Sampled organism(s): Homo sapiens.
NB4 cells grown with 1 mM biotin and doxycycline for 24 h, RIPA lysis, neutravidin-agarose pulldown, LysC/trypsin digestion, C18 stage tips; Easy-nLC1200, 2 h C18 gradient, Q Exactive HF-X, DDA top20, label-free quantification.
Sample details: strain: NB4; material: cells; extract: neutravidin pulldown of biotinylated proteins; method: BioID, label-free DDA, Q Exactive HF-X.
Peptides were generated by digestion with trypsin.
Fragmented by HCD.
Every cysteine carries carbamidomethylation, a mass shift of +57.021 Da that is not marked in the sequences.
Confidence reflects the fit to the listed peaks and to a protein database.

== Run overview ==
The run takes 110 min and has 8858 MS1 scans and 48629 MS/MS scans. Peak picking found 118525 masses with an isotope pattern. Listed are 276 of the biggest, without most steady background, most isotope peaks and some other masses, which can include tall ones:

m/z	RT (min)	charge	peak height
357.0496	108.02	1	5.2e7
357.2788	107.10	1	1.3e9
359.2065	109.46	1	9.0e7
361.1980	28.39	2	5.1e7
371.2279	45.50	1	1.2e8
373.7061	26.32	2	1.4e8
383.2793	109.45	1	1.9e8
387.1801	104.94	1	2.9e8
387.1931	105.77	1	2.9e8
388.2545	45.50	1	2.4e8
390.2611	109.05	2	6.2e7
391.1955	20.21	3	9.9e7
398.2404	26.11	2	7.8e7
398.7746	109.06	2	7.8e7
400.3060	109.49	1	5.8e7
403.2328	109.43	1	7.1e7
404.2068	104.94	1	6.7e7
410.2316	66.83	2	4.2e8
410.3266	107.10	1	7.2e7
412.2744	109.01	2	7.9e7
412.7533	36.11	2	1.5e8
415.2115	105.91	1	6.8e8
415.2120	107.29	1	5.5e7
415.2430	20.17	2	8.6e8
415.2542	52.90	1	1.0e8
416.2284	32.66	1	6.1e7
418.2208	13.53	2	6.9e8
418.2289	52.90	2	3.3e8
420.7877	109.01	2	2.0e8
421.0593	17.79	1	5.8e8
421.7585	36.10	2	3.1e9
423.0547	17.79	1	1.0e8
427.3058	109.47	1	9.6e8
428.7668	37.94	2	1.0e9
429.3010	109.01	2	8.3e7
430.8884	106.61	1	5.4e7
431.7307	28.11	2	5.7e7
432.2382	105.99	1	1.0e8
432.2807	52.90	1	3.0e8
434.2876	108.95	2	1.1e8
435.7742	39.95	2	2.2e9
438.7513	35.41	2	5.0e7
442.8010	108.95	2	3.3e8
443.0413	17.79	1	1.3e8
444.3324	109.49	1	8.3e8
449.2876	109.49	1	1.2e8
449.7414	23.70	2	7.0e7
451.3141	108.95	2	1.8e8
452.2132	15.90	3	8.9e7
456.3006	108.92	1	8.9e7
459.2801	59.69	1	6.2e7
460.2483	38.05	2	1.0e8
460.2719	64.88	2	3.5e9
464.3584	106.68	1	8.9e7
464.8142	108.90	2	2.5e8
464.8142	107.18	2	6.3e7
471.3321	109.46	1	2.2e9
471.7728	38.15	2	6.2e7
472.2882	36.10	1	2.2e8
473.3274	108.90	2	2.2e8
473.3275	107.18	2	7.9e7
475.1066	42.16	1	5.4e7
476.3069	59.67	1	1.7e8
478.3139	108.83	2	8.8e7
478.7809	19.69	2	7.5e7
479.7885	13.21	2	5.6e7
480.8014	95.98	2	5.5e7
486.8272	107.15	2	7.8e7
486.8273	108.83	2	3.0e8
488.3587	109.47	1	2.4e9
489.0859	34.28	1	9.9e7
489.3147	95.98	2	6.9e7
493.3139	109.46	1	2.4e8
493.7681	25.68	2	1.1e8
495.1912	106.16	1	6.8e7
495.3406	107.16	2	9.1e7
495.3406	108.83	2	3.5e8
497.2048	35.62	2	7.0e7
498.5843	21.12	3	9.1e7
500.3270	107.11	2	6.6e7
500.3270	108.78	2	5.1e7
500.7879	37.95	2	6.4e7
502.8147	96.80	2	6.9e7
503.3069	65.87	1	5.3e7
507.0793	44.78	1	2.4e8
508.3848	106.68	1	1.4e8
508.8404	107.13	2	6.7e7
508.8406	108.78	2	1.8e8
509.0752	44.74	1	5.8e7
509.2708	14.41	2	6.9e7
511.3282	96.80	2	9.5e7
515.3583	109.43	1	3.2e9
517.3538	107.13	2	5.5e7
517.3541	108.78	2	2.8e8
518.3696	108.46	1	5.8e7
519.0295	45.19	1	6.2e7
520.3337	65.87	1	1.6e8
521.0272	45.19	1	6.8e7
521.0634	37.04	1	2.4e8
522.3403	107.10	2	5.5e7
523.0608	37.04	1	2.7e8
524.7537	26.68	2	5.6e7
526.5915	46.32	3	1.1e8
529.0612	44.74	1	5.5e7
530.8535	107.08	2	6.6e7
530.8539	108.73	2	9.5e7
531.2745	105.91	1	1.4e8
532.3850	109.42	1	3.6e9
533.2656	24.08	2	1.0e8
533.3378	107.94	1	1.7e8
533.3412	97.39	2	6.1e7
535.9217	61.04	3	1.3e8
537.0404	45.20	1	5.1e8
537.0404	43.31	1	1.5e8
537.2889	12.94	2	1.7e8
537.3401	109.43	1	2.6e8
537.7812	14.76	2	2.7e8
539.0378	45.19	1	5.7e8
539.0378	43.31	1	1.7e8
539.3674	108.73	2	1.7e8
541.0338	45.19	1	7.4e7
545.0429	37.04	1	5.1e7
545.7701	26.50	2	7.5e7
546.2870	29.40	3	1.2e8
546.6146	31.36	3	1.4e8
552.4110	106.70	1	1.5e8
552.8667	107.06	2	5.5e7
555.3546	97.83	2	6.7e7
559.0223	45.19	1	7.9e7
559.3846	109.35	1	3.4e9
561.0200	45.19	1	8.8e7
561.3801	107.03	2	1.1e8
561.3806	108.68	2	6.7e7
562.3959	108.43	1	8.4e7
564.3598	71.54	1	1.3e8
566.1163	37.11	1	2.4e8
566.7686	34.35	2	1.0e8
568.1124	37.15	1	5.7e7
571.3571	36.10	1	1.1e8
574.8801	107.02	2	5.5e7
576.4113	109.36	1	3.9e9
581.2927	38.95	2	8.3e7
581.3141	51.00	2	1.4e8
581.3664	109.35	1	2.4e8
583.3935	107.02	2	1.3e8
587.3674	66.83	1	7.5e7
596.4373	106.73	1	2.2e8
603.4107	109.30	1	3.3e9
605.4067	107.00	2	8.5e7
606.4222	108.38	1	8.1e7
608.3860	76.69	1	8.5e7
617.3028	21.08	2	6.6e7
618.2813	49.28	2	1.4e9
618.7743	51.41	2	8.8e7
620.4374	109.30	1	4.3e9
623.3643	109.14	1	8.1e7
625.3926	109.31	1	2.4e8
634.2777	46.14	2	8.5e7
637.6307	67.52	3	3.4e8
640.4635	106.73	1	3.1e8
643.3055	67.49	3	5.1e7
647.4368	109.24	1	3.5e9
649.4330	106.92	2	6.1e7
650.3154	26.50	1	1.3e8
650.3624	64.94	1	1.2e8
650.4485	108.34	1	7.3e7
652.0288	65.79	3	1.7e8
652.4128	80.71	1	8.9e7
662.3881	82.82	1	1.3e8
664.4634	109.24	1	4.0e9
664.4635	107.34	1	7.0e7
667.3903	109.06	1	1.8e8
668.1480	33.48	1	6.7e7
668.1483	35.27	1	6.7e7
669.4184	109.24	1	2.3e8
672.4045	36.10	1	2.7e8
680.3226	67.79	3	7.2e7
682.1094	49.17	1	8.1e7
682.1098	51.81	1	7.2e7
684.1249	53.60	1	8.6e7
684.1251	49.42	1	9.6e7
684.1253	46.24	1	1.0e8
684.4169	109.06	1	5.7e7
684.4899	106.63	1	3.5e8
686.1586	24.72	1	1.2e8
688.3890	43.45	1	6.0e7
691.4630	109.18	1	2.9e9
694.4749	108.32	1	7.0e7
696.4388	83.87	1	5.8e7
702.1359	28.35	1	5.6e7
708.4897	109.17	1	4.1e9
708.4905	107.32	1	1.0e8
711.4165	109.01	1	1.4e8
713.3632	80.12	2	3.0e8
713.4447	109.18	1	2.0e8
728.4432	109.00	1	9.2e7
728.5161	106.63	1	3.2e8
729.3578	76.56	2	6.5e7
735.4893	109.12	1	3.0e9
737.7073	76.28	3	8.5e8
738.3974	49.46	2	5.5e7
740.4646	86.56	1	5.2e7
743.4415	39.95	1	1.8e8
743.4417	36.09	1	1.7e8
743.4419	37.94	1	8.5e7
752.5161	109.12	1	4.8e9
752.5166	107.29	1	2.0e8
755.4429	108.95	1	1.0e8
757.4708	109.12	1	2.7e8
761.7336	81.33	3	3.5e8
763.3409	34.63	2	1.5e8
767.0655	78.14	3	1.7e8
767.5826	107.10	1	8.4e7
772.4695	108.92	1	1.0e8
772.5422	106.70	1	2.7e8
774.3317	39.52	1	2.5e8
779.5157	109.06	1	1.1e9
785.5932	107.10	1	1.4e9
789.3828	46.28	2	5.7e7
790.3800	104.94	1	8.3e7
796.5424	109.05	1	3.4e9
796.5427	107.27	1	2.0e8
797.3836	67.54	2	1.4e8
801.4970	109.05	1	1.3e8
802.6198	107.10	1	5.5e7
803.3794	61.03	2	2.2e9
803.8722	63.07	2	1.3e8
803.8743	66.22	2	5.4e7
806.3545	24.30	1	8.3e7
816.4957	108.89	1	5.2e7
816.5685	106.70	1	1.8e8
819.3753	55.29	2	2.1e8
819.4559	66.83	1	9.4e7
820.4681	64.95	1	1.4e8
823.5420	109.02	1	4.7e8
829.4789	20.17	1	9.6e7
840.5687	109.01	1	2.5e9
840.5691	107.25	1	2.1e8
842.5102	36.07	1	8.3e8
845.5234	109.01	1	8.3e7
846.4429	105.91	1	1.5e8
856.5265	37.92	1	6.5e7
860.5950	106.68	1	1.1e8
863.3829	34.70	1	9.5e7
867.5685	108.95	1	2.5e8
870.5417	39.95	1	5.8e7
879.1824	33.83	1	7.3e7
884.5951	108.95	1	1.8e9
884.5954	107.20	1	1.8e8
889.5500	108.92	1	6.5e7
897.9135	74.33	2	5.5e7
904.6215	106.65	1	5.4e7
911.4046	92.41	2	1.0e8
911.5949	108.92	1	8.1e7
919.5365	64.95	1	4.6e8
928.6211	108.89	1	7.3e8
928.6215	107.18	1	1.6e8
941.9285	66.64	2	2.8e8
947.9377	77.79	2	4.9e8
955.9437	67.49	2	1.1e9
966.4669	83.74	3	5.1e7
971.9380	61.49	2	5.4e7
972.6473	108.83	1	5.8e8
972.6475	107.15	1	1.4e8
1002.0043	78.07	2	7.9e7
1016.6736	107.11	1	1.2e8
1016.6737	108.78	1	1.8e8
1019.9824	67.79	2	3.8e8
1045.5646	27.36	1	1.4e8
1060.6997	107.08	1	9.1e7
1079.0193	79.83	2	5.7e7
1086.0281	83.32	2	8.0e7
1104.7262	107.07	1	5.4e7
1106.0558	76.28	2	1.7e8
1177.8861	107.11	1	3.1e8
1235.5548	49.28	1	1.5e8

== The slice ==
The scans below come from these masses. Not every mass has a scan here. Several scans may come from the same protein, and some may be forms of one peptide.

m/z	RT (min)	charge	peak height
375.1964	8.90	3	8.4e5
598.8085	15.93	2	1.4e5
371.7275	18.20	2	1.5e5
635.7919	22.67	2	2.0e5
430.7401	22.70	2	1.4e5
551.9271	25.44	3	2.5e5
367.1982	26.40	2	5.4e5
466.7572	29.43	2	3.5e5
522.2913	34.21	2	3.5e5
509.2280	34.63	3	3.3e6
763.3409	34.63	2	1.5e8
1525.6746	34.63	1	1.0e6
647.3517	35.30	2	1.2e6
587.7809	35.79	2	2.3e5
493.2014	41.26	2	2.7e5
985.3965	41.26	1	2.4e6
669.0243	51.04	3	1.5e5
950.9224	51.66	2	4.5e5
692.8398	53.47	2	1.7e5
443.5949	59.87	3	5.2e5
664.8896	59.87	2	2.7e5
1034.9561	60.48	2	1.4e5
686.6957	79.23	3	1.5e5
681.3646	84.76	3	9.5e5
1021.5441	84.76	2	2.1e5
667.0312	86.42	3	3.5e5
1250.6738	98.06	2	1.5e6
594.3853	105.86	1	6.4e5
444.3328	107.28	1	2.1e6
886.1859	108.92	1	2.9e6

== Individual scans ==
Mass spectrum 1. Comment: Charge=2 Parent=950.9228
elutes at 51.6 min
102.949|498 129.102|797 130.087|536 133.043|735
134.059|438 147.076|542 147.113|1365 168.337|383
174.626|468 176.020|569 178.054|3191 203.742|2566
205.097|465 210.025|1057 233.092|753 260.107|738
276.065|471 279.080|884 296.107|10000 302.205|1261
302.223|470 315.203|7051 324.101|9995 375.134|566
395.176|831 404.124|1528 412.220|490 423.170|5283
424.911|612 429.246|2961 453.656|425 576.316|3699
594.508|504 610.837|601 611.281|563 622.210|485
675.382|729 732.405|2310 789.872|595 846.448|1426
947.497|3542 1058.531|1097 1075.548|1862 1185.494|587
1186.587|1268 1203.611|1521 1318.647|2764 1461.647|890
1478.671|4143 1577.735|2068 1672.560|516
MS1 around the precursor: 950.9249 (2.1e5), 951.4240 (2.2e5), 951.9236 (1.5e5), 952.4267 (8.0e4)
Fragment assignments:
129.102	y1-H2O
130.087	y1-NH3
133.043	a1
147.113	y1
260.107	internal VC
276.065	internal CD
296.107	a2
315.203	y3
324.101	b2
375.134	internal VCD
395.176	a3
404.124	internal CDQ
412.220	y4-NH3
423.170	b3
429.246	y4
576.316	y5
675.382	y6
732.405	y7
846.448	y8
947.497	y9
1058.531	y10-NH3
1075.548	y10
1186.587	y11-NH3
1203.611	y11
1318.647	y12
1461.647	y13-NH3
1478.671	y13
1577.735	y14
Assignment: CYVCDQQTNGVFNPAK
P(correct): 0.99
Protein: E3 ubiquitin-protein ligase RNF113A (RNF113A, O15541)

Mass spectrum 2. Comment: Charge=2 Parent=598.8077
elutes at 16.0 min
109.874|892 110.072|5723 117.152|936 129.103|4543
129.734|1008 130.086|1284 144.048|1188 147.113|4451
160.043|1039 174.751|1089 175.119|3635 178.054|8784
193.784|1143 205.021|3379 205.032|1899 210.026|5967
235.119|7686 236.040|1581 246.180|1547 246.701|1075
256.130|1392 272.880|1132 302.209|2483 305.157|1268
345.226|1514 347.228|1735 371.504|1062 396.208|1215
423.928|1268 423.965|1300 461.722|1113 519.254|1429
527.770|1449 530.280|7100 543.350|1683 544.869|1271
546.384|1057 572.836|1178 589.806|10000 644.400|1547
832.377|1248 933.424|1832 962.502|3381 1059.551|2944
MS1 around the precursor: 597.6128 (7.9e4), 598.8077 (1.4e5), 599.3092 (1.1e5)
Fragment assignments:
110.072	H immonium
129.103	y1-H2O
130.086	y1-NH3
147.113	y1
235.119	b2
246.180	y2
347.228	y3
530.280	y10^2
543.350	y5
589.806	precursor-H2O^2
644.400	y6
832.377	b8-H2O
933.424	b9-H2O
962.502	y9
1059.551	y10
Assignment: HPGCTTPVTVK
P(correct): 0.99
Protein: Kinesin-like protein KIF20B (KIF20B, Q96Q89)

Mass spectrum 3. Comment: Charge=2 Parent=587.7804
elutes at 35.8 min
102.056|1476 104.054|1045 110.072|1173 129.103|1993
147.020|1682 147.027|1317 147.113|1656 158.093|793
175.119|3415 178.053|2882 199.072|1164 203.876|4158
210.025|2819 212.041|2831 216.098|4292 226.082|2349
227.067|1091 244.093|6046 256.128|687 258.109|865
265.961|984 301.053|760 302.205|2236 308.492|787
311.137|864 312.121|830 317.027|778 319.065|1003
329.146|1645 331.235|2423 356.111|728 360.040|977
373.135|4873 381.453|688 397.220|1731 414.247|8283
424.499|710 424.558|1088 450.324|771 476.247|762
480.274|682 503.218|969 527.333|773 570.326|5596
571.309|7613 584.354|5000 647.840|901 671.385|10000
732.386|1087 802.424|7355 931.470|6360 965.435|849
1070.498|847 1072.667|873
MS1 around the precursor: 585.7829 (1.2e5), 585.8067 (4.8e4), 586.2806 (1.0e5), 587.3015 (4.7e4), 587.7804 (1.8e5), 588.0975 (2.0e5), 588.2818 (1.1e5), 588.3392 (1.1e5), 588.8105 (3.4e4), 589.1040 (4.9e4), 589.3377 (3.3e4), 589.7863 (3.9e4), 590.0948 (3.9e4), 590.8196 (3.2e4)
Fragment assignments:
102.056	E immonium
104.054	M immonium
158.093	y1-NH3
175.119	y1
216.098	a2
226.082	b2-H2O
227.067	b2-NH3
244.093	b2
356.111	b3-NH3
373.135	b3
397.220	y4-NH3
414.247	y4
527.333	y5
584.354	y6
671.385	y7
802.424	y8
931.470	y9
Assignment: NEEMSGLPAAR
P(correct): 0.99
Protein: Fatty acyl-CoA reductase 1 (FAR1, Q8WVX9)

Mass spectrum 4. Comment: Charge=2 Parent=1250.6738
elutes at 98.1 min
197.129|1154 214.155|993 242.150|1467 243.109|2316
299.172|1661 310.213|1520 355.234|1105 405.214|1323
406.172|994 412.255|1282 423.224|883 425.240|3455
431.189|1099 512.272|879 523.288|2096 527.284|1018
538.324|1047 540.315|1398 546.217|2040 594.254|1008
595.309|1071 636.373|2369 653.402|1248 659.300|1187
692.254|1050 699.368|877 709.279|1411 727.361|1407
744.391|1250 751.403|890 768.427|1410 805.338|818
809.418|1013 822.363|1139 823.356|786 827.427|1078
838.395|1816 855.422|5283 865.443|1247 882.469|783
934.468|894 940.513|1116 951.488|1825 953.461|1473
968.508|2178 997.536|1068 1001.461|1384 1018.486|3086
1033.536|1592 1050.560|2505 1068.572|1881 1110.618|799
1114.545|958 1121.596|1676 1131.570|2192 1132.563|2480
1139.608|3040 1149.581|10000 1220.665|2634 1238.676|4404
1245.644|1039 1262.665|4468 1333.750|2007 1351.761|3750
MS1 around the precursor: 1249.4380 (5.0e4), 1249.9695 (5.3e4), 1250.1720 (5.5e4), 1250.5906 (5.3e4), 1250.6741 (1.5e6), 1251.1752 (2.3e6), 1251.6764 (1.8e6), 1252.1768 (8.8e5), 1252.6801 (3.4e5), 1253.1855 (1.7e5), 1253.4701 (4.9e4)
Fragment assignments:
197.129	internal PV
214.155	a2
242.150	b2
243.109	internal NQ
299.172	internal LGQ
310.213	internal VLP
355.234	b3
405.214	y3-H2O
406.172	internal NQY
412.255	b4
423.224	y3
425.240	internal PVID
431.189	internal STNQ
512.272	internal PVIDS
523.288	b5-NH3
540.315	b5
636.373	b6-NH3
653.402	b6
751.403	b7-NH3
768.427	b7
822.363	y7-H2O
823.356	y7-NH3
865.443	b9-NH3
882.469	b9
951.488	b10-H2O
953.461	y8
1050.560	b11-H2O
1068.572	b11
1121.596	b12-H2O
1131.570	y10-H2O
1132.563	y10-NH3
1139.608	b12
1149.581	y10
1220.665	b13-H2O
1238.676	b13
1245.644	y11-NH3
1262.665	y11
1333.750	b14-H2O
1351.761	b14
Assignment: QILGQLDGGSVAVLPVIDSTNQYL
P(correct): 0.99
Protein: Bifunctional ligase/repressor BirA (birA, P06709, Escherichia coli), a common contaminant

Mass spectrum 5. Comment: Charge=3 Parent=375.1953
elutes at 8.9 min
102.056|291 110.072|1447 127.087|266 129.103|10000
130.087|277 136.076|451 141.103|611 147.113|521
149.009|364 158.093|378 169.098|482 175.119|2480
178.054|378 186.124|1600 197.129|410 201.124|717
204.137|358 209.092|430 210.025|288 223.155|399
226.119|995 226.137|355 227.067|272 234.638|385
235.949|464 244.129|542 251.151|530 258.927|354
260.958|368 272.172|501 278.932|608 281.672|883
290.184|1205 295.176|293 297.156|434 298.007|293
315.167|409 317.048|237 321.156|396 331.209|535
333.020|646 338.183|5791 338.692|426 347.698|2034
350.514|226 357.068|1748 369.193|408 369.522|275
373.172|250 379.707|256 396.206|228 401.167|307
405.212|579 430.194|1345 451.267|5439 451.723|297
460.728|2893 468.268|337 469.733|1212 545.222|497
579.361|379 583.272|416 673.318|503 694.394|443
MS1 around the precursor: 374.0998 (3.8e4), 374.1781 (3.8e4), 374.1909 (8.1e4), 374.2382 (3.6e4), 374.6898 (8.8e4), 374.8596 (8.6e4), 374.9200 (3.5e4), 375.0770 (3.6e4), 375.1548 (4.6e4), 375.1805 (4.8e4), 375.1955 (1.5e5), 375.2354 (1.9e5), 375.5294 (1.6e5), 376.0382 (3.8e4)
Fragment assignments:
102.056	E immonium
136.076	Y immonium
158.093	y1-NH3
169.098	b2-NH3
175.119	y1
186.124	b2
226.137	y3^2
244.129	internal DK
281.672	y4-NH3^2
290.184	y4^2
297.156	b3-H2O
315.167	b3
321.156	y2-NH3
338.183	y2
338.692	y5-H2O^2
347.698	y5^2
369.193	precursor-H2O^3
369.522	precursor-NH3^3
373.172	internal KED
396.206	y6-H2O^2
405.212	y6^2
430.194	b4
451.267	y3
460.728	y7-H2O^2
469.733	y7^2
545.222	b5
579.361	y4
673.318	b6
694.394	y5
Assignment: GKEDDKIYR
P(correct): 0.99
Protein: E3 ubiquitin-protein ligase RNF113A (RNF113A, O15541)

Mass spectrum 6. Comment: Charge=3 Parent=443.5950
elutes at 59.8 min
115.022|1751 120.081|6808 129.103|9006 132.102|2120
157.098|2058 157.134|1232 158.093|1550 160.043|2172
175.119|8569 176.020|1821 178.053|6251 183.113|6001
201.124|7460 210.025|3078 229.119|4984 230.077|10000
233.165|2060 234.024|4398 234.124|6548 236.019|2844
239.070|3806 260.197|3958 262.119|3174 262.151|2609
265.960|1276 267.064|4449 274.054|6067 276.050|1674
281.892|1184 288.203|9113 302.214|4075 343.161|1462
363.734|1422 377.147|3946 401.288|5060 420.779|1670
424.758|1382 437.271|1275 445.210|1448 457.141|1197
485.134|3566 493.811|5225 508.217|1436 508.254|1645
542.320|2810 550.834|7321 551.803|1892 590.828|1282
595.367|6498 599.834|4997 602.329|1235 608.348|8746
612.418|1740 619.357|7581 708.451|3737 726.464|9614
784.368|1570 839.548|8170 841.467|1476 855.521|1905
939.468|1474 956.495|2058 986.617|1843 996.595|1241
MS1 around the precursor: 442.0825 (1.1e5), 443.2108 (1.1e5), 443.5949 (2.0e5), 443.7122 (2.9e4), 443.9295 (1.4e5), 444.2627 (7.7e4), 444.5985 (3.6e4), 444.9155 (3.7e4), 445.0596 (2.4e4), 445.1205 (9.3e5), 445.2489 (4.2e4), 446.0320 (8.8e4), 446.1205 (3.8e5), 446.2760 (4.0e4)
Fragment assignments:
120.081	F immonium
132.102	y1
201.124	a2
229.119	b2
260.197	y2
343.161	b3
363.734	y6^2
377.147	internal DNF
493.811	y8^2
542.320	y9-NH3^2
550.834	y9^2
590.828	b10-NH3^2
599.834	y10-NH3^2
608.348	y10^2
612.418	y5
726.464	y6
839.548	y7
986.617	y8
Assignment: LDNFINRPVKL
P(correct): 0.99
Protein: Bifunctional ligase/repressor BirA (birA, P06709, Escherichia coli), a common contaminant

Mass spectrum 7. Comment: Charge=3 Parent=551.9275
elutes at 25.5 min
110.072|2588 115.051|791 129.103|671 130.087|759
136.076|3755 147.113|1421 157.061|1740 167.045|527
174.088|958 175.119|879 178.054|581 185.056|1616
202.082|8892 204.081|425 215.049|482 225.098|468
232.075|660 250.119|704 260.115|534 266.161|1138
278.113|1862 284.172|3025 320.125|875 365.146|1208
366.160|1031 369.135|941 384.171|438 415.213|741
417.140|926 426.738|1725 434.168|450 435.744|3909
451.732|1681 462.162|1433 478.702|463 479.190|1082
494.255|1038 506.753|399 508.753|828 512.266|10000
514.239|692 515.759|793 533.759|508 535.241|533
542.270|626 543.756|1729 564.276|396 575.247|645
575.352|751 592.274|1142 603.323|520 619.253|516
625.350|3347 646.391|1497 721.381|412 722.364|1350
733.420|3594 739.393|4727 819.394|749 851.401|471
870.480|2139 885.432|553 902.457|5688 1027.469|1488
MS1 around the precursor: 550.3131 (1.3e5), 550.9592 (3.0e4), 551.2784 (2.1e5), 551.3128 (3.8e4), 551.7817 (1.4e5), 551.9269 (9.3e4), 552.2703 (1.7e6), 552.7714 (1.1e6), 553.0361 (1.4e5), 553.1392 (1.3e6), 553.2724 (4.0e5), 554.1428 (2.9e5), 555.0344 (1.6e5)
Fragment assignments:
136.076	Y immonium
175.119	y1
542.270	y5-NH3
619.253	b6
722.364	y6
851.401	y7
Assignment: KSGDACIAEYQQAGR
P(correct): 0.65
Other possibilities: something else, probability 0.35
Protein: Bifunctional ligase/repressor BirA (birA, P06709, Escherichia coli), a common contaminant, if the peptide is right

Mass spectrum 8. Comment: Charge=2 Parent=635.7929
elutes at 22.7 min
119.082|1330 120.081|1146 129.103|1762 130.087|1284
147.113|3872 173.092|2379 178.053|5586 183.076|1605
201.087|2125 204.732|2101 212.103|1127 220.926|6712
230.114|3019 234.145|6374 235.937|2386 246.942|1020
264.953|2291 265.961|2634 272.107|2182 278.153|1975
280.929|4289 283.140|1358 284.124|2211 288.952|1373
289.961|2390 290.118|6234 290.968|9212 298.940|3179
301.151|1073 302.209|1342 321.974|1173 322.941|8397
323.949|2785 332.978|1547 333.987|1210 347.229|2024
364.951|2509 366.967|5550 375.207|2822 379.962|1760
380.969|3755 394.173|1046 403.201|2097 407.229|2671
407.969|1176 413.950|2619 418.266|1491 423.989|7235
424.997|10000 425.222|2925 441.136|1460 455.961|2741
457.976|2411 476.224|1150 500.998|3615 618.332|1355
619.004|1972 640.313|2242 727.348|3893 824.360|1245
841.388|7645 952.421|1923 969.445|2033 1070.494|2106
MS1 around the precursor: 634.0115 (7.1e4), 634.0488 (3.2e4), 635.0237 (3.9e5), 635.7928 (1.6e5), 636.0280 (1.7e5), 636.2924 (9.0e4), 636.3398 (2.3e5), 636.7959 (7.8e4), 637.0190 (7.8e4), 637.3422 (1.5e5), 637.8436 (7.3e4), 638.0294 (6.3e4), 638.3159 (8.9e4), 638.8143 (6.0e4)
Fragment assignments:
120.081	F immonium
129.103	y1-H2O
130.087	y1-NH3
147.113	y1
173.092	a2
183.076	b2-H2O
201.087	b2
278.153	y2
283.140	internal ATQ-H2O
284.124	b3-H2O
301.151	internal ATQ
425.222	y3
476.224	y8-H2O^2
640.313	y5
727.348	y6
824.360	y7-NH3
841.388	y7
952.421	y8-NH3
969.445	y8
1070.494	y9
Assignment: EATQNSSQFMK
P(correct): 0.99
Protein: TAF6-like RNA polymerase II p300/CBP-associated factor-associated factor 65 kDa subunit 6L (TAF6L, Q9Y6J9)

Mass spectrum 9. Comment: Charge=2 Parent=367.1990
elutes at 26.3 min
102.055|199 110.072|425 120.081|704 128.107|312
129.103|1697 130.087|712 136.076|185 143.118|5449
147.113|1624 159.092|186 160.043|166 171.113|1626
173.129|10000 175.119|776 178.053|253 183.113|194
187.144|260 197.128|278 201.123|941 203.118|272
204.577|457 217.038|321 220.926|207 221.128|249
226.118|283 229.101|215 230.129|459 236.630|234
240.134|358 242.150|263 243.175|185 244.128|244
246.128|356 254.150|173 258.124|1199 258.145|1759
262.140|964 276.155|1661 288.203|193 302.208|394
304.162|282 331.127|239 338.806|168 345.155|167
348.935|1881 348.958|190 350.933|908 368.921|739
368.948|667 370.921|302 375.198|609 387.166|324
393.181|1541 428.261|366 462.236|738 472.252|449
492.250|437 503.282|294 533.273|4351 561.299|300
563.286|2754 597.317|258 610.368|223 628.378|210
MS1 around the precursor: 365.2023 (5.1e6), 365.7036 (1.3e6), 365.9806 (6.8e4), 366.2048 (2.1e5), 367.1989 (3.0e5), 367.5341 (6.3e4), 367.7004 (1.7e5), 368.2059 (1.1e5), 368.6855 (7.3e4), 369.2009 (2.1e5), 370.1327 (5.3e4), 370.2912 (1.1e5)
Fragment assignments:
129.103	y1-H2O
130.087	y1-NH3
143.118	a2
147.113	y1
171.113	b2
242.150	b3
244.128	y2-H2O
262.140	y2
393.181	y3
492.250	y4
563.286	y5
Assignment: GIAVMDK
P(correct): 0.90
Other possibilities: GLAVMDK, probability 0.10
Protein: Sideroflexin-4 (SFXN4, Q6P4A7) (or a close relative)

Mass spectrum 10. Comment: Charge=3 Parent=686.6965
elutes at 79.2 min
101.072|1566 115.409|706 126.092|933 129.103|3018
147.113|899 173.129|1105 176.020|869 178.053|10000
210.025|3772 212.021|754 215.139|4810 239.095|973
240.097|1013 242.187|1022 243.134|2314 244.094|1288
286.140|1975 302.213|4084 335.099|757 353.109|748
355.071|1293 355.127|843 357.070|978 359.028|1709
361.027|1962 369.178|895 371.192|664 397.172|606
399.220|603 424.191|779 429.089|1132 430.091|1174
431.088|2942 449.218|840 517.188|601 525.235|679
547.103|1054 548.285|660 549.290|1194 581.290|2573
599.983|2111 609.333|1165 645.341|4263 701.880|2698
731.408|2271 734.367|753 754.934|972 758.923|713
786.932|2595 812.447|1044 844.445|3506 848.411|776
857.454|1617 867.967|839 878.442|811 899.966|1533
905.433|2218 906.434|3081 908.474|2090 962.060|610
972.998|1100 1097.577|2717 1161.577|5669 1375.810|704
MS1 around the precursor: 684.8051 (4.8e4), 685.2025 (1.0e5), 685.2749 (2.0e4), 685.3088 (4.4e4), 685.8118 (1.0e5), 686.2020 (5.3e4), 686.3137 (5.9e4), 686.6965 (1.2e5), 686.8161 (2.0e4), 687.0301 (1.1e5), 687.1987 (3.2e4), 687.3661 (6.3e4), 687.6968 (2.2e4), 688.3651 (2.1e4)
Fragment assignments:
101.072	Q immonium
215.139	a2
243.134	b2
244.094	internal GGE
286.140	internal DGI
371.192	b3
525.235	b5-H2O
549.290	y10-CH4SO^2
581.290	y10^2
645.341	y11^2
701.880	y12^2
731.408	y7
754.934	y14-CH4SO^2
786.932	y14^2
812.447	y15-CH4SO^2
844.445	y15^2
878.442	y8
899.966	y16-NH3^2
908.474	y16^2
972.998	y17^2
1097.577	y10-CH4SO
1161.577	y10
Assignment: LEQDGIIKPWM[Oxidation]GGEISLR
P(correct): 0.99
Protein: Bifunctional ligase/repressor BirA (birA, P06709, Escherichia coli), a common contaminant

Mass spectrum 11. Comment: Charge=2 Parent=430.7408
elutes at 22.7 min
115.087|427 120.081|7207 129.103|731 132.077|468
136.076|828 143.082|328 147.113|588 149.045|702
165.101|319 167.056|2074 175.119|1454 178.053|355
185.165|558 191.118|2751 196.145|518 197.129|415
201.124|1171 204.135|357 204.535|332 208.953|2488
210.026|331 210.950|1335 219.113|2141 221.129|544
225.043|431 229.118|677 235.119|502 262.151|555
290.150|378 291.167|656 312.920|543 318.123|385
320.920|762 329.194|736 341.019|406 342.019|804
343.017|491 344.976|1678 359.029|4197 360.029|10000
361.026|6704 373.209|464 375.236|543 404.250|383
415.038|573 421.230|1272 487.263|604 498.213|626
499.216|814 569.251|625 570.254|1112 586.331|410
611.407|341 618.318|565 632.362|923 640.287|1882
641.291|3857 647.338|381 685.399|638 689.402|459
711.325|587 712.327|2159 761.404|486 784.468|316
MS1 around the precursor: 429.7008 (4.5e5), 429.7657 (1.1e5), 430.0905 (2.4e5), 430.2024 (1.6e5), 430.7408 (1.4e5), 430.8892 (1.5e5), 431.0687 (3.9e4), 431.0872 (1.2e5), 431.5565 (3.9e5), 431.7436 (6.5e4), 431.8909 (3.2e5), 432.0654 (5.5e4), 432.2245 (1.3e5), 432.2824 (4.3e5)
Fragment assignments:
129.103	y1-H2O
147.113	y1
201.124	a2
204.135	y2
229.118	b2
291.167	y3
404.250	y4
632.362	y6
761.404	y7
Assignment: VEEVLSGK
P(correct): 0.90
Protein: Fatty acyl-CoA reductase 1 (FAR1, Q8WVX9)
Apparently also in the isolation window: FAAAYCR, charge 2, m/z 429.70; its peaks: y1 175.119, b2 219.113, b3 290.150, y3 498.213, y4 569.251, y5 640.287, y6 711.325

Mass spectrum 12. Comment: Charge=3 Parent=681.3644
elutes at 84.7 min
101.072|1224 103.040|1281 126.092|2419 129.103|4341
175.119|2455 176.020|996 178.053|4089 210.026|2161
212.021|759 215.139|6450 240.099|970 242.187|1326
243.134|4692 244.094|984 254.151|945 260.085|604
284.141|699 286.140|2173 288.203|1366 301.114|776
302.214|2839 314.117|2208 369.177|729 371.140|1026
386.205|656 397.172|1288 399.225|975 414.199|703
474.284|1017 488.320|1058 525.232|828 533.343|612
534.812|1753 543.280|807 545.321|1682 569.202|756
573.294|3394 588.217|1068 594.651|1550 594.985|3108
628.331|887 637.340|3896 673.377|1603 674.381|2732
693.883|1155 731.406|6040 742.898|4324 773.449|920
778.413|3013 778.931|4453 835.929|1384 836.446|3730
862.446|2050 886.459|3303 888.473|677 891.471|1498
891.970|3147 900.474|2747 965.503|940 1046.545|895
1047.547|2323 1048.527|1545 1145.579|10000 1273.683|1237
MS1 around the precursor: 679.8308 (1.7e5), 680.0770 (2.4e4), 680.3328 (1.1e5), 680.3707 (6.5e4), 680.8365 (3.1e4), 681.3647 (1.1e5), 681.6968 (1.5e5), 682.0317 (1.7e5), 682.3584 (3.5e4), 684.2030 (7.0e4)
Against scan 10, the neutral mass is about 16.00 Da lighter. Recurring here: scan 10's b2 and y7. Shifted by that mass, divided by the ion's charge: that scan's y8 to 862.446, y10 to 1145.579, y10^2 to 573.294, y11^2 to 637.340, y12^2 to 693.883.
Fragment assignments:
101.072	Q immonium
175.119	y1
215.139	a2
242.187	internal IK
243.134	b2
244.094	internal QD
284.141	internal PW
286.140	internal DGI
288.203	y2
301.114	internal QDG
399.225	internal DGII
414.199	internal QDGI
488.320	y4
525.232	b5-H2O
543.280	internal KPWM
573.294	y10^2
628.331	y11-H2O^2
637.340	y11^2
674.381	y6
693.883	y12^2
731.406	y7
778.931	y14^2
836.446	y15^2
862.446	y8
891.471	y16-H2O^2
891.970	y16-NH3^2
900.474	y16^2
1048.527	y9
1145.579	y10
1273.683	y11
Assignment: LEQDGIIKPWMGGEISLR
P(correct): 0.99
Protein: Bifunctional ligase/repressor BirA (birA, P06709, Escherichia coli), a common contaminant

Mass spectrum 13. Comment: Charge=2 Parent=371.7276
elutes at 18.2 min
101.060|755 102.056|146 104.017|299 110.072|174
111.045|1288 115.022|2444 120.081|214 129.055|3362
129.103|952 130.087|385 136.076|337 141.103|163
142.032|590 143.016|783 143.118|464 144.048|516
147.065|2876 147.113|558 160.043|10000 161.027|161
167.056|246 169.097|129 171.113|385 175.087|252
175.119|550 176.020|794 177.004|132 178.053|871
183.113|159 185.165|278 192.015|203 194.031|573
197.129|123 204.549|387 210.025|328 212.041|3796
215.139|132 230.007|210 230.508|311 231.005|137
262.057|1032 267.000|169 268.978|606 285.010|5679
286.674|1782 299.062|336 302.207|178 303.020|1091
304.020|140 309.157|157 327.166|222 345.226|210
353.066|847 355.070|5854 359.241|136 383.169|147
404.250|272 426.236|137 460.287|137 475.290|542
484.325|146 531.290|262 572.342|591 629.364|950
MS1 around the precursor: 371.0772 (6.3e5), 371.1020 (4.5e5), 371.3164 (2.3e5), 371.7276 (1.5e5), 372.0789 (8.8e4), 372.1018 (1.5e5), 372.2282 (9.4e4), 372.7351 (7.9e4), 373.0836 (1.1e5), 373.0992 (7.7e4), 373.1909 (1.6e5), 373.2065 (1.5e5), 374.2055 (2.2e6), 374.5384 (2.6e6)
Fragment assignments:
129.103	y1-H2O
130.087	y1-NH3
143.118	a2
147.113	y1
171.113	b2
286.674	y6^2
404.250	y4
426.236	b5
475.290	y5
572.342	y6
629.364	y7
Assignment: LGPASAVK
P(correct): 0.90
Protein: Lysine-specific demethylase 2B (KDM2B, Q8NHM5)

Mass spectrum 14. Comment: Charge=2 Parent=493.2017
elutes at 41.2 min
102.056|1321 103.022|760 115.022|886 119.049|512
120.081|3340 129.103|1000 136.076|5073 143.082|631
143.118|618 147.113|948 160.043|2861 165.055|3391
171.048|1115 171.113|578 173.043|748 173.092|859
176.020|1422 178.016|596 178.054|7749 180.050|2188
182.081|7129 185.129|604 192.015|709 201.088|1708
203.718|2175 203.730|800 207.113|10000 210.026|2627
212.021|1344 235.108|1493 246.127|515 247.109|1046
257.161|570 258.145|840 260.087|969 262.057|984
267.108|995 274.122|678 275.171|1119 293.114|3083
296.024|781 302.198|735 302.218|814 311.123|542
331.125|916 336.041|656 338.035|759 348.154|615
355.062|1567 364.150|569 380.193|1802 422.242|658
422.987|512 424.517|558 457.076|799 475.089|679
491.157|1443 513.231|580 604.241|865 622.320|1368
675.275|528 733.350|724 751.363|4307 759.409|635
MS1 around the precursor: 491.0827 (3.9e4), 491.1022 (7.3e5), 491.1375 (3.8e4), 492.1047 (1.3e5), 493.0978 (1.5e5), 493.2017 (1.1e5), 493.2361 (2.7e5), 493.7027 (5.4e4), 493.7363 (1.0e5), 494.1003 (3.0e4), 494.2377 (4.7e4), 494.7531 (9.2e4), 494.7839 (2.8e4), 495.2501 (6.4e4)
Fragment assignments:
102.056	E immonium
136.076	Y immonium
182.081	y1
260.087	b3
293.114	y2-H2O
311.123	y2
331.125	b4
364.150	y3-H2O
491.157	b5
604.241	b6
675.275	b7
Assignment: SGDACIAEY
P(correct): 0.99
Protein: Bifunctional ligase/repressor BirA (birA, P06709, Escherichia coli), a common contaminant

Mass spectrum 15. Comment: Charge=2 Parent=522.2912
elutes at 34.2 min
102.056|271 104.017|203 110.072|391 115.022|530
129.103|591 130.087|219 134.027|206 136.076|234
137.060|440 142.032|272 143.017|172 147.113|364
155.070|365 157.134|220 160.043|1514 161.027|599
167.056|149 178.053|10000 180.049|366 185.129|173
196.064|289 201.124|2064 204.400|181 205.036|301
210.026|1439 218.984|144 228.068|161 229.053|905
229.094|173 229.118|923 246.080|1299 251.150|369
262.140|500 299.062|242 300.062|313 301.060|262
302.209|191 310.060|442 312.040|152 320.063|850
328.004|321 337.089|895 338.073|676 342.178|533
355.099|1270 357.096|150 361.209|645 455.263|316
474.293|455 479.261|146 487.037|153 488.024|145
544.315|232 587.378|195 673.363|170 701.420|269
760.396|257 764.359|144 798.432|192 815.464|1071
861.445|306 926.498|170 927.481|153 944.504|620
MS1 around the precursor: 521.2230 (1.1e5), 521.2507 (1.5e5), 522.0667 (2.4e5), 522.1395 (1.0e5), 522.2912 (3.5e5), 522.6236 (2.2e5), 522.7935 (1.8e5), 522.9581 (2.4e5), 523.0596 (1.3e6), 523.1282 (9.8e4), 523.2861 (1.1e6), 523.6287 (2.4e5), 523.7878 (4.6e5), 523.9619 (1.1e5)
Fragment assignments:
102.056	E immonium
129.103	y1-H2O
130.087	y1-NH3
147.113	y1
201.124	a2
229.118	b2
262.140	y2
342.178	internal NNL
361.209	y3
455.263	internal NNLI
474.293	y4
587.378	y5
701.420	y6
798.432	y7-NH3
815.464	y7
926.498	y8-H2O
927.481	y8-NH3
944.504	y8
Assignment: VENNLIVDK
P(correct): 0.99
Protein: Cyclin-dependent kinase 13 (CDK13, Q14004)

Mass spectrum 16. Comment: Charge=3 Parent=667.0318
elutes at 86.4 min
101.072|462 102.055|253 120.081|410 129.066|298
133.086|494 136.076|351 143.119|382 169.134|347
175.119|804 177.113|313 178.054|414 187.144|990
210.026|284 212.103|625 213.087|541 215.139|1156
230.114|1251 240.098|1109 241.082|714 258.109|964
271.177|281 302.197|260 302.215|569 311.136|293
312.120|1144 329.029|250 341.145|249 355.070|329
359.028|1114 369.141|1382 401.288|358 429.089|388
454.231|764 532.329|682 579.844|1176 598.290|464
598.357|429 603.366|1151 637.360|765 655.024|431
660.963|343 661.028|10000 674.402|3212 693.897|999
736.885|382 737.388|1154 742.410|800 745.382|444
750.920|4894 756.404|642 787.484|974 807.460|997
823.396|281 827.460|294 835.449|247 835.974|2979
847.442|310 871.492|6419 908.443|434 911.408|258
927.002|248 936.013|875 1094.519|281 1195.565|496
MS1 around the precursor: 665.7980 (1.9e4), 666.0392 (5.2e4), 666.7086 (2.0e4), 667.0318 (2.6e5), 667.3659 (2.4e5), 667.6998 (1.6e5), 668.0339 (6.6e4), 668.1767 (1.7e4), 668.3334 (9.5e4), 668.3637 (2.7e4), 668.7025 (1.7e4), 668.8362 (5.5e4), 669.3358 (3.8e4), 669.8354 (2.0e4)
Fragment assignments:
101.072	a1
102.055	E immonium
129.066	internal AG
175.119	y1
187.144	internal TL-CO
215.139	internal TL
230.114	a2
240.098	b2-H2O
241.082	b2-NH3
258.109	b2
271.177	y2-NH3
311.136	b3-H2O
312.120	b3-NH3
369.141	b4-NH3
401.288	y3
532.329	y4
579.844	y10^2
598.290	b11-NH3^2
603.366	y5
637.360	y11^2
661.028	precursor-H2O^3
674.402	y6
693.897	y12^2
742.410	y13-NH3^2
750.920	y13^2
787.484	y7
807.460	y14^2
823.396	b8-H2O
827.460	y15-NH3^2
835.974	y15^2
847.442	b16-H2O^2
871.492	y16^2
927.002	y17-H2O^2
936.013	y17^2
1094.519	b10-NH3
1195.565	b11-NH3
Assignment: QEAGINLDRNTLAAMLIR
P(correct): 0.99
Protein: Bifunctional ligase/repressor BirA (birA, P06709, Escherichia coli), a common contaminant

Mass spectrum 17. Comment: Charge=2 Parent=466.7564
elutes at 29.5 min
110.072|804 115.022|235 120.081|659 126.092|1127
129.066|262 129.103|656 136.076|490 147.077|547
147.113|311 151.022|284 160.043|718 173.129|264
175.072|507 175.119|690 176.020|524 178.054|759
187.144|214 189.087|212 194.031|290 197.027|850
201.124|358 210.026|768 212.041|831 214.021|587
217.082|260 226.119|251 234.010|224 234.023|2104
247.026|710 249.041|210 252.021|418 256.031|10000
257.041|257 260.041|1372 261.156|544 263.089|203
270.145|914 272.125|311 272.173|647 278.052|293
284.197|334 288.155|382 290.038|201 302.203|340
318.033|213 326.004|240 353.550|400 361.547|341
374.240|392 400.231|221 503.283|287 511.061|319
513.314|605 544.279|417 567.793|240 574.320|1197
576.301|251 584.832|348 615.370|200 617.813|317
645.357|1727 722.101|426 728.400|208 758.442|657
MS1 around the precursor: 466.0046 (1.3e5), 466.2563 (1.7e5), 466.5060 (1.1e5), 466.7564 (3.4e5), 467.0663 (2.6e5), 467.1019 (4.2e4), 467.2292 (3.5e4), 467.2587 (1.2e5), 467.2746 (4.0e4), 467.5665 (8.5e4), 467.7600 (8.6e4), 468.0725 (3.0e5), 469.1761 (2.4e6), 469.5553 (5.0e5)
Fragment assignments:
129.103	y1-H2O
147.077	a2
147.113	y1
175.072	b2
261.156	y2
270.145	b3-H2O
288.155	b3
374.240	y3
503.283	y4
574.320	y5
645.357	y6
758.442	y7
Assignment: SSLAAELNK
P(correct): 0.99
Protein: Cyclin-dependent kinase 13 (CDK13, Q14004)

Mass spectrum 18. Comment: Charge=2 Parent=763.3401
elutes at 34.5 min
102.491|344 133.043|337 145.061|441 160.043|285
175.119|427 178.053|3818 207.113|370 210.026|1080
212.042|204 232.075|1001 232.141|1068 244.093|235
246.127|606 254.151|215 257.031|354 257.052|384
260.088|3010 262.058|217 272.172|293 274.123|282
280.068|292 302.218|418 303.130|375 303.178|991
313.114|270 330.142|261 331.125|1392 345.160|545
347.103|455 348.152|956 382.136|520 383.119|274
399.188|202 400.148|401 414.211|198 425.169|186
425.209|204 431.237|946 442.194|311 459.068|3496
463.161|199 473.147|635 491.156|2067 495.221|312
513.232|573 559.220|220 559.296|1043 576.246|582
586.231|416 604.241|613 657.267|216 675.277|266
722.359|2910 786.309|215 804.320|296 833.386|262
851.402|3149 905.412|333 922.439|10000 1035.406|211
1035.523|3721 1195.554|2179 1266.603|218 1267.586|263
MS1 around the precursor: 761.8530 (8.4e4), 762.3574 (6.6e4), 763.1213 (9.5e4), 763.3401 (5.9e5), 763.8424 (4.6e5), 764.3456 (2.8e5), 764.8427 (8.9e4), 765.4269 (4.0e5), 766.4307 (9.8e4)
Against scan 14, the neutral mass is about 540.28 Da heavier. The peaks in common include that scan's b3, b4, b5, b6 and b7. Shifted by that mass: that scan's y1 to 722.359 (y6 here), y2 to 851.402 (y7 here).
Fragment assignments:
133.043	C(cam) immonium
145.061	b2
175.119	y1
232.075	internal AC
232.141	y2
244.093	internal GDA
246.127	internal CI-CO
260.088	b3
274.123	internal CI
303.130	a4
303.178	y3
313.114	b4-H2O
331.125	b4
345.160	internal ACI
347.103	internal DAC
414.211	y4-NH3
431.237	y4
463.161	a5
473.147	b5-H2O
491.156	b5
559.296	y5
576.246	a6
586.231	b6-H2O
604.241	b6
657.267	b7-H2O
675.277	b7
722.359	y6
786.309	b8-H2O
804.320	b8
833.386	y7-H2O
851.402	y7
905.412	y8-NH3
922.439	y8
1035.523	y9
1195.554	y10
Assignment: SGDACIAEYQQAGR
P(correct): 0.99
Protein: Bifunctional ligase/repressor BirA (birA, P06709, Escherichia coli), a common contaminant

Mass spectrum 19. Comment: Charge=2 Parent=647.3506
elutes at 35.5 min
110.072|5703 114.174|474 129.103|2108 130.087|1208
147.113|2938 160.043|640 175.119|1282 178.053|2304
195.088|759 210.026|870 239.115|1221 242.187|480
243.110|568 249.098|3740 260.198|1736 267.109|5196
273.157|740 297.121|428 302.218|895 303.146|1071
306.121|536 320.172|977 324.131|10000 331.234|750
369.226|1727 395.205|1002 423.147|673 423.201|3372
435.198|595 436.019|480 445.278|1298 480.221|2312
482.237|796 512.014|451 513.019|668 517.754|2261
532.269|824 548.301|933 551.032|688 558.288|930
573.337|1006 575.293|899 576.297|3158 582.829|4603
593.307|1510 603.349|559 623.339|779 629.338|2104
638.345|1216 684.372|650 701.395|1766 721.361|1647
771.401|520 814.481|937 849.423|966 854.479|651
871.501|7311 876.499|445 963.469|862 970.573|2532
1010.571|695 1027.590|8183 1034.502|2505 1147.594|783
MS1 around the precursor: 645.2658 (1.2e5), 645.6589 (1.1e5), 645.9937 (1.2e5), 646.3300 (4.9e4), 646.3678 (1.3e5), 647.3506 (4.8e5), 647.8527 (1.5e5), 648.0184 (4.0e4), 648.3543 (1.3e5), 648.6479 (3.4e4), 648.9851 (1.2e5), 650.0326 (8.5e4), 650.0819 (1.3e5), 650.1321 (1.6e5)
Fragment assignments:
129.103	y1-H2O
130.087	y1-NH3
147.113	y1
242.187	y2-H2O
260.198	y2
395.205	a3
423.201	b3
480.221	b4
517.754	b9^2
575.293	b5-H2O
593.307	b5
638.345	precursor-H2O^2
684.372	y6-NH3
701.395	y6
814.481	y7
854.479	y8-NH3
871.501	y8
1034.502	b9
1147.594	b10
Assignment: MKYGLTGPWIK
P(correct): 0.90
Protein: Sideroflexin-4 (SFXN4, Q6P4A7)

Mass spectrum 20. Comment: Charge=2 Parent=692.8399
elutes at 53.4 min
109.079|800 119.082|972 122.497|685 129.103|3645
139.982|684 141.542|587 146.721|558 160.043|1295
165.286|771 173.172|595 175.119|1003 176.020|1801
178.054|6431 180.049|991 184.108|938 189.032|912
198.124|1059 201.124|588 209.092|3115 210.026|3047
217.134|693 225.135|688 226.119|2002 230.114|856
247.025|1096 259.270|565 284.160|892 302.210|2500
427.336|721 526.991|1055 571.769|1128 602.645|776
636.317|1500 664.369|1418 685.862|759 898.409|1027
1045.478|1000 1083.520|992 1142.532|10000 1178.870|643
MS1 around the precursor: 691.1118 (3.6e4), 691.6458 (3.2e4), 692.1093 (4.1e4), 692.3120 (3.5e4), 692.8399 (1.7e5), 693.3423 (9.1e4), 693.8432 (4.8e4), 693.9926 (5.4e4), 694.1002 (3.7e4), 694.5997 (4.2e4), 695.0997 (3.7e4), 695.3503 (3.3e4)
Fragment assignments:
175.119	y1
225.135	b2-H2O
226.119	b2-NH3
571.769	y9^2
636.317	y5
898.409	y7
1045.478	y8
1142.532	y9
Assignment: NKPFFDICTSR
P(correct): 0.95
Protein: mRNA-capping enzyme (RNGTT, O60942)

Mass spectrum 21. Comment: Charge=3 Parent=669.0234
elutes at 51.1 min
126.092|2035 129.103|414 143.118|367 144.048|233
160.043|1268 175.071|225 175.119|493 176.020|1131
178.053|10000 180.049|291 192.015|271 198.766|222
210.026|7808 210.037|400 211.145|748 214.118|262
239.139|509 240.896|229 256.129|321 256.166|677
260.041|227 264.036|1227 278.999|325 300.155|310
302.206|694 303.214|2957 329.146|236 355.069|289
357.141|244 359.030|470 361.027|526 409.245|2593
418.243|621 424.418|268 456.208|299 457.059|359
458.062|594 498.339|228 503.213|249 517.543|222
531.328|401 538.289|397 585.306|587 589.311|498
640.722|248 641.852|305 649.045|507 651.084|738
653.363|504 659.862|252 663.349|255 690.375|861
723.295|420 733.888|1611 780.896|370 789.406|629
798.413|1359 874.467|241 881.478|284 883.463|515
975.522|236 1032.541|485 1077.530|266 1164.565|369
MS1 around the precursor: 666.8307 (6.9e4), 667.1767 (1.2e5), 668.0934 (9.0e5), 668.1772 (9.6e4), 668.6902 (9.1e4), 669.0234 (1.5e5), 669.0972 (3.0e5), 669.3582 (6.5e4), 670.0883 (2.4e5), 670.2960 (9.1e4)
Fragment assignments: none
Assignment: unidentified

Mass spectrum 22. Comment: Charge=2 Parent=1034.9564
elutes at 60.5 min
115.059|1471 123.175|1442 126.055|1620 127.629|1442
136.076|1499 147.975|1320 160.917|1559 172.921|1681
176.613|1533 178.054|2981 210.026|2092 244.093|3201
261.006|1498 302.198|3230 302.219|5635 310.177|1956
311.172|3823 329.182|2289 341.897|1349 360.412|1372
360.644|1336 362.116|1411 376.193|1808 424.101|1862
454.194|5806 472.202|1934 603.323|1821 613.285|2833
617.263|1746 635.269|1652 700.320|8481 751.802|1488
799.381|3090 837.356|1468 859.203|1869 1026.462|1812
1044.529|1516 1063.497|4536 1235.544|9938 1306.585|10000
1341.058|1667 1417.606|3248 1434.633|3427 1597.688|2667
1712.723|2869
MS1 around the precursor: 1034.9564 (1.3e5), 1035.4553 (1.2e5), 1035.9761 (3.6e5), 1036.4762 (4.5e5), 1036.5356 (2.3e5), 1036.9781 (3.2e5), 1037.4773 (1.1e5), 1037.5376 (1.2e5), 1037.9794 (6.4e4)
Fragment assignments:
136.076	Y immonium
244.093	b3
310.177	y2
454.194	b5-H2O
472.202	b5
613.285	y5
617.263	b6-H2O
635.269	b6
700.320	y6
799.381	y7
1063.497	y9
1235.544	y11
1306.585	y12
1417.606	y13-NH3
1434.633	y13
1597.688	y14
1712.723	y15
Assignment: EGGIDYQAGDTYVSTSDYK
P(correct): 0.99
Protein: Cyclin-dependent kinase 13 (CDK13, Q14004)

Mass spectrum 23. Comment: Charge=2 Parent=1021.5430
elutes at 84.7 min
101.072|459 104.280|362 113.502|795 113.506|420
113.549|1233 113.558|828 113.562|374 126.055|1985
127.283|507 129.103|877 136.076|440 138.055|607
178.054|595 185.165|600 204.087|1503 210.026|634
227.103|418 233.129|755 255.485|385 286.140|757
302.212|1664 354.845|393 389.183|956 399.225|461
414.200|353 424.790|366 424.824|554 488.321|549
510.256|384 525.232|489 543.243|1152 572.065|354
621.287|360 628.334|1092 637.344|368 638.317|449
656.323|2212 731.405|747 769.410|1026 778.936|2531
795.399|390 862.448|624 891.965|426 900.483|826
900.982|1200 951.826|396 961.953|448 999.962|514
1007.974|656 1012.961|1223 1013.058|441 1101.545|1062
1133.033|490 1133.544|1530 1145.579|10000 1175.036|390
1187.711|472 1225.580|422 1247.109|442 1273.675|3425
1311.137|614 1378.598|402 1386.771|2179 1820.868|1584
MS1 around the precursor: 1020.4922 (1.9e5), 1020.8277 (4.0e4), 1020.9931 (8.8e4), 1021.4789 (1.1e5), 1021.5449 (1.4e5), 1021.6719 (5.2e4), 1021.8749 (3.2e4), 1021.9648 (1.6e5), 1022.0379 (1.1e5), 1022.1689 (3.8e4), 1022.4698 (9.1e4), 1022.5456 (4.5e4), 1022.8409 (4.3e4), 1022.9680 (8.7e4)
Same neutral mass as scan 12, at another charge and at about the same time. Shared peaks include scan 12's y4, y7, y8, y10, y11, y11^2, y14^2 and y16^2.
Fragment assignments:
101.072	Q immonium
286.140	internal DGI
399.225	internal DGII
414.200	internal QDGI
488.321	y4
525.232	b5-H2O
543.243	b5
628.334	y11-H2O^2
637.344	y11^2
638.317	b6-H2O
656.323	b6
731.405	y7
769.410	b7
778.936	y14^2
862.448	y8
891.965	y16-NH3^2
900.483	y16^2
900.982	y16^2 isotope
1145.579	y10
1273.675	y11
1386.771	y12
Assignment: LEQDGIIKPWMGGEISLR
P(correct): 0.99
Protein: Bifunctional ligase/repressor BirA (birA, P06709, Escherichia coli), a common contaminant

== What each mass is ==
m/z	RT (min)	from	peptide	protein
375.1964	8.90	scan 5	GKEDDKIYR	RNF113A
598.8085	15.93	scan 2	HPGCTTPVTVK	KIF20B
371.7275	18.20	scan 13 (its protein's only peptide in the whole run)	LGPASAVK	KDM2B (rests on one peptide)
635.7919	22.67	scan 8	EATQNSSQFMK	TAF6L
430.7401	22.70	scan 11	VEEVLSGK	FAR1
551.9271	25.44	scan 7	KSGDACIAEYQQAGR (uncertain)	birA of Escherichia coli, a contaminant, if the peptide is right
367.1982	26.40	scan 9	GIAVMDK	SFXN4 (or a close relative)
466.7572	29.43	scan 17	SSLAAELNK	CDK13
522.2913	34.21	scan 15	VENNLIVDK	CDK13
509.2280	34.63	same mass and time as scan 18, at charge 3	SGDACIAEYQQAGR	birA of Escherichia coli, a contaminant
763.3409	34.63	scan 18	SGDACIAEYQQAGR	birA of Escherichia coli, a contaminant
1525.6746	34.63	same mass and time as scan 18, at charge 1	SGDACIAEYQQAGR	birA of Escherichia coli, a contaminant
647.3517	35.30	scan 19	MKYGLTGPWIK	SFXN4
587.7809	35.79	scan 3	NEEMSGLPAAR	FAR1
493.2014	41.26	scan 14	SGDACIAEY	birA of Escherichia coli, a contaminant
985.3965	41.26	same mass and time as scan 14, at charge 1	SGDACIAEY	birA of Escherichia coli, a contaminant
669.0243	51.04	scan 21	no label	-
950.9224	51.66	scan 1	CYVCDQQTNGVFNPAK	RNF113A
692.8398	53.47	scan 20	NKPFFDICTSR	RNGTT
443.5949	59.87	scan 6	LDNFINRPVKL	birA of Escherichia coli, a contaminant
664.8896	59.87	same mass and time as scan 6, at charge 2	LDNFINRPVKL	birA of Escherichia coli, a contaminant
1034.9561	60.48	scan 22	EGGIDYQAGDTYVSTSDYK	CDK13
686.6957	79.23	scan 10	LEQDGIIKPWM[Oxidation]GGEISLR	birA of Escherichia coli, a contaminant
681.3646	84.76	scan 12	LEQDGIIKPWMGGEISLR	birA of Escherichia coli, a contaminant
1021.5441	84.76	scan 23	LEQDGIIKPWMGGEISLR	birA of Escherichia coli, a contaminant
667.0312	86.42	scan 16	QEAGINLDRNTLAAMLIR	birA of Escherichia coli, a contaminant
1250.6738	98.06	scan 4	QILGQLDGGSVAVLPVIDSTNQYL	birA of Escherichia coli, a contaminant
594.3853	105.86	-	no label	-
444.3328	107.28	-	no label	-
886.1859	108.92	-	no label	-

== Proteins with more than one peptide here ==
- Scans 1 and 5: 2 peptides of E3 ubiquitin-protein ligase RNF113A (RNF113A, O15541). These scans cover residues 146-154 and 296-311 of its 343 residues.
- Scans 3 and 11: 2 peptides of Fatty acyl-CoA reductase 1 (FAR1, Q8WVX9). These scans cover residues 56-63 and 447-457 of its 515 residues.
- Scans 4, 6, 10, 12, 14, 16, 18 and 23: 6 peptides of Bifunctional ligase/repressor BirA (birA, P06709, Escherichia coli), a common contaminant. These scans cover residues 71-94, 103-116, 227-244, 268-278 and 300-317 of its 321 residues. Scan 7 may belong here too.
- Scans 9 and 19: 2 peptides of Sideroflexin-4 (SFXN4, Q6P4A7). These scans cover residues 187-197 and 224-230 of its 337 residues. 1 of the peptides could also come from a close relative.
- Scans 15, 17 and 22: 3 peptides of Cyclin-dependent kinase 13 (CDK13, Q14004). These scans cover residues 447-455, 548-556 and 1318-1336 of its 1512 residues.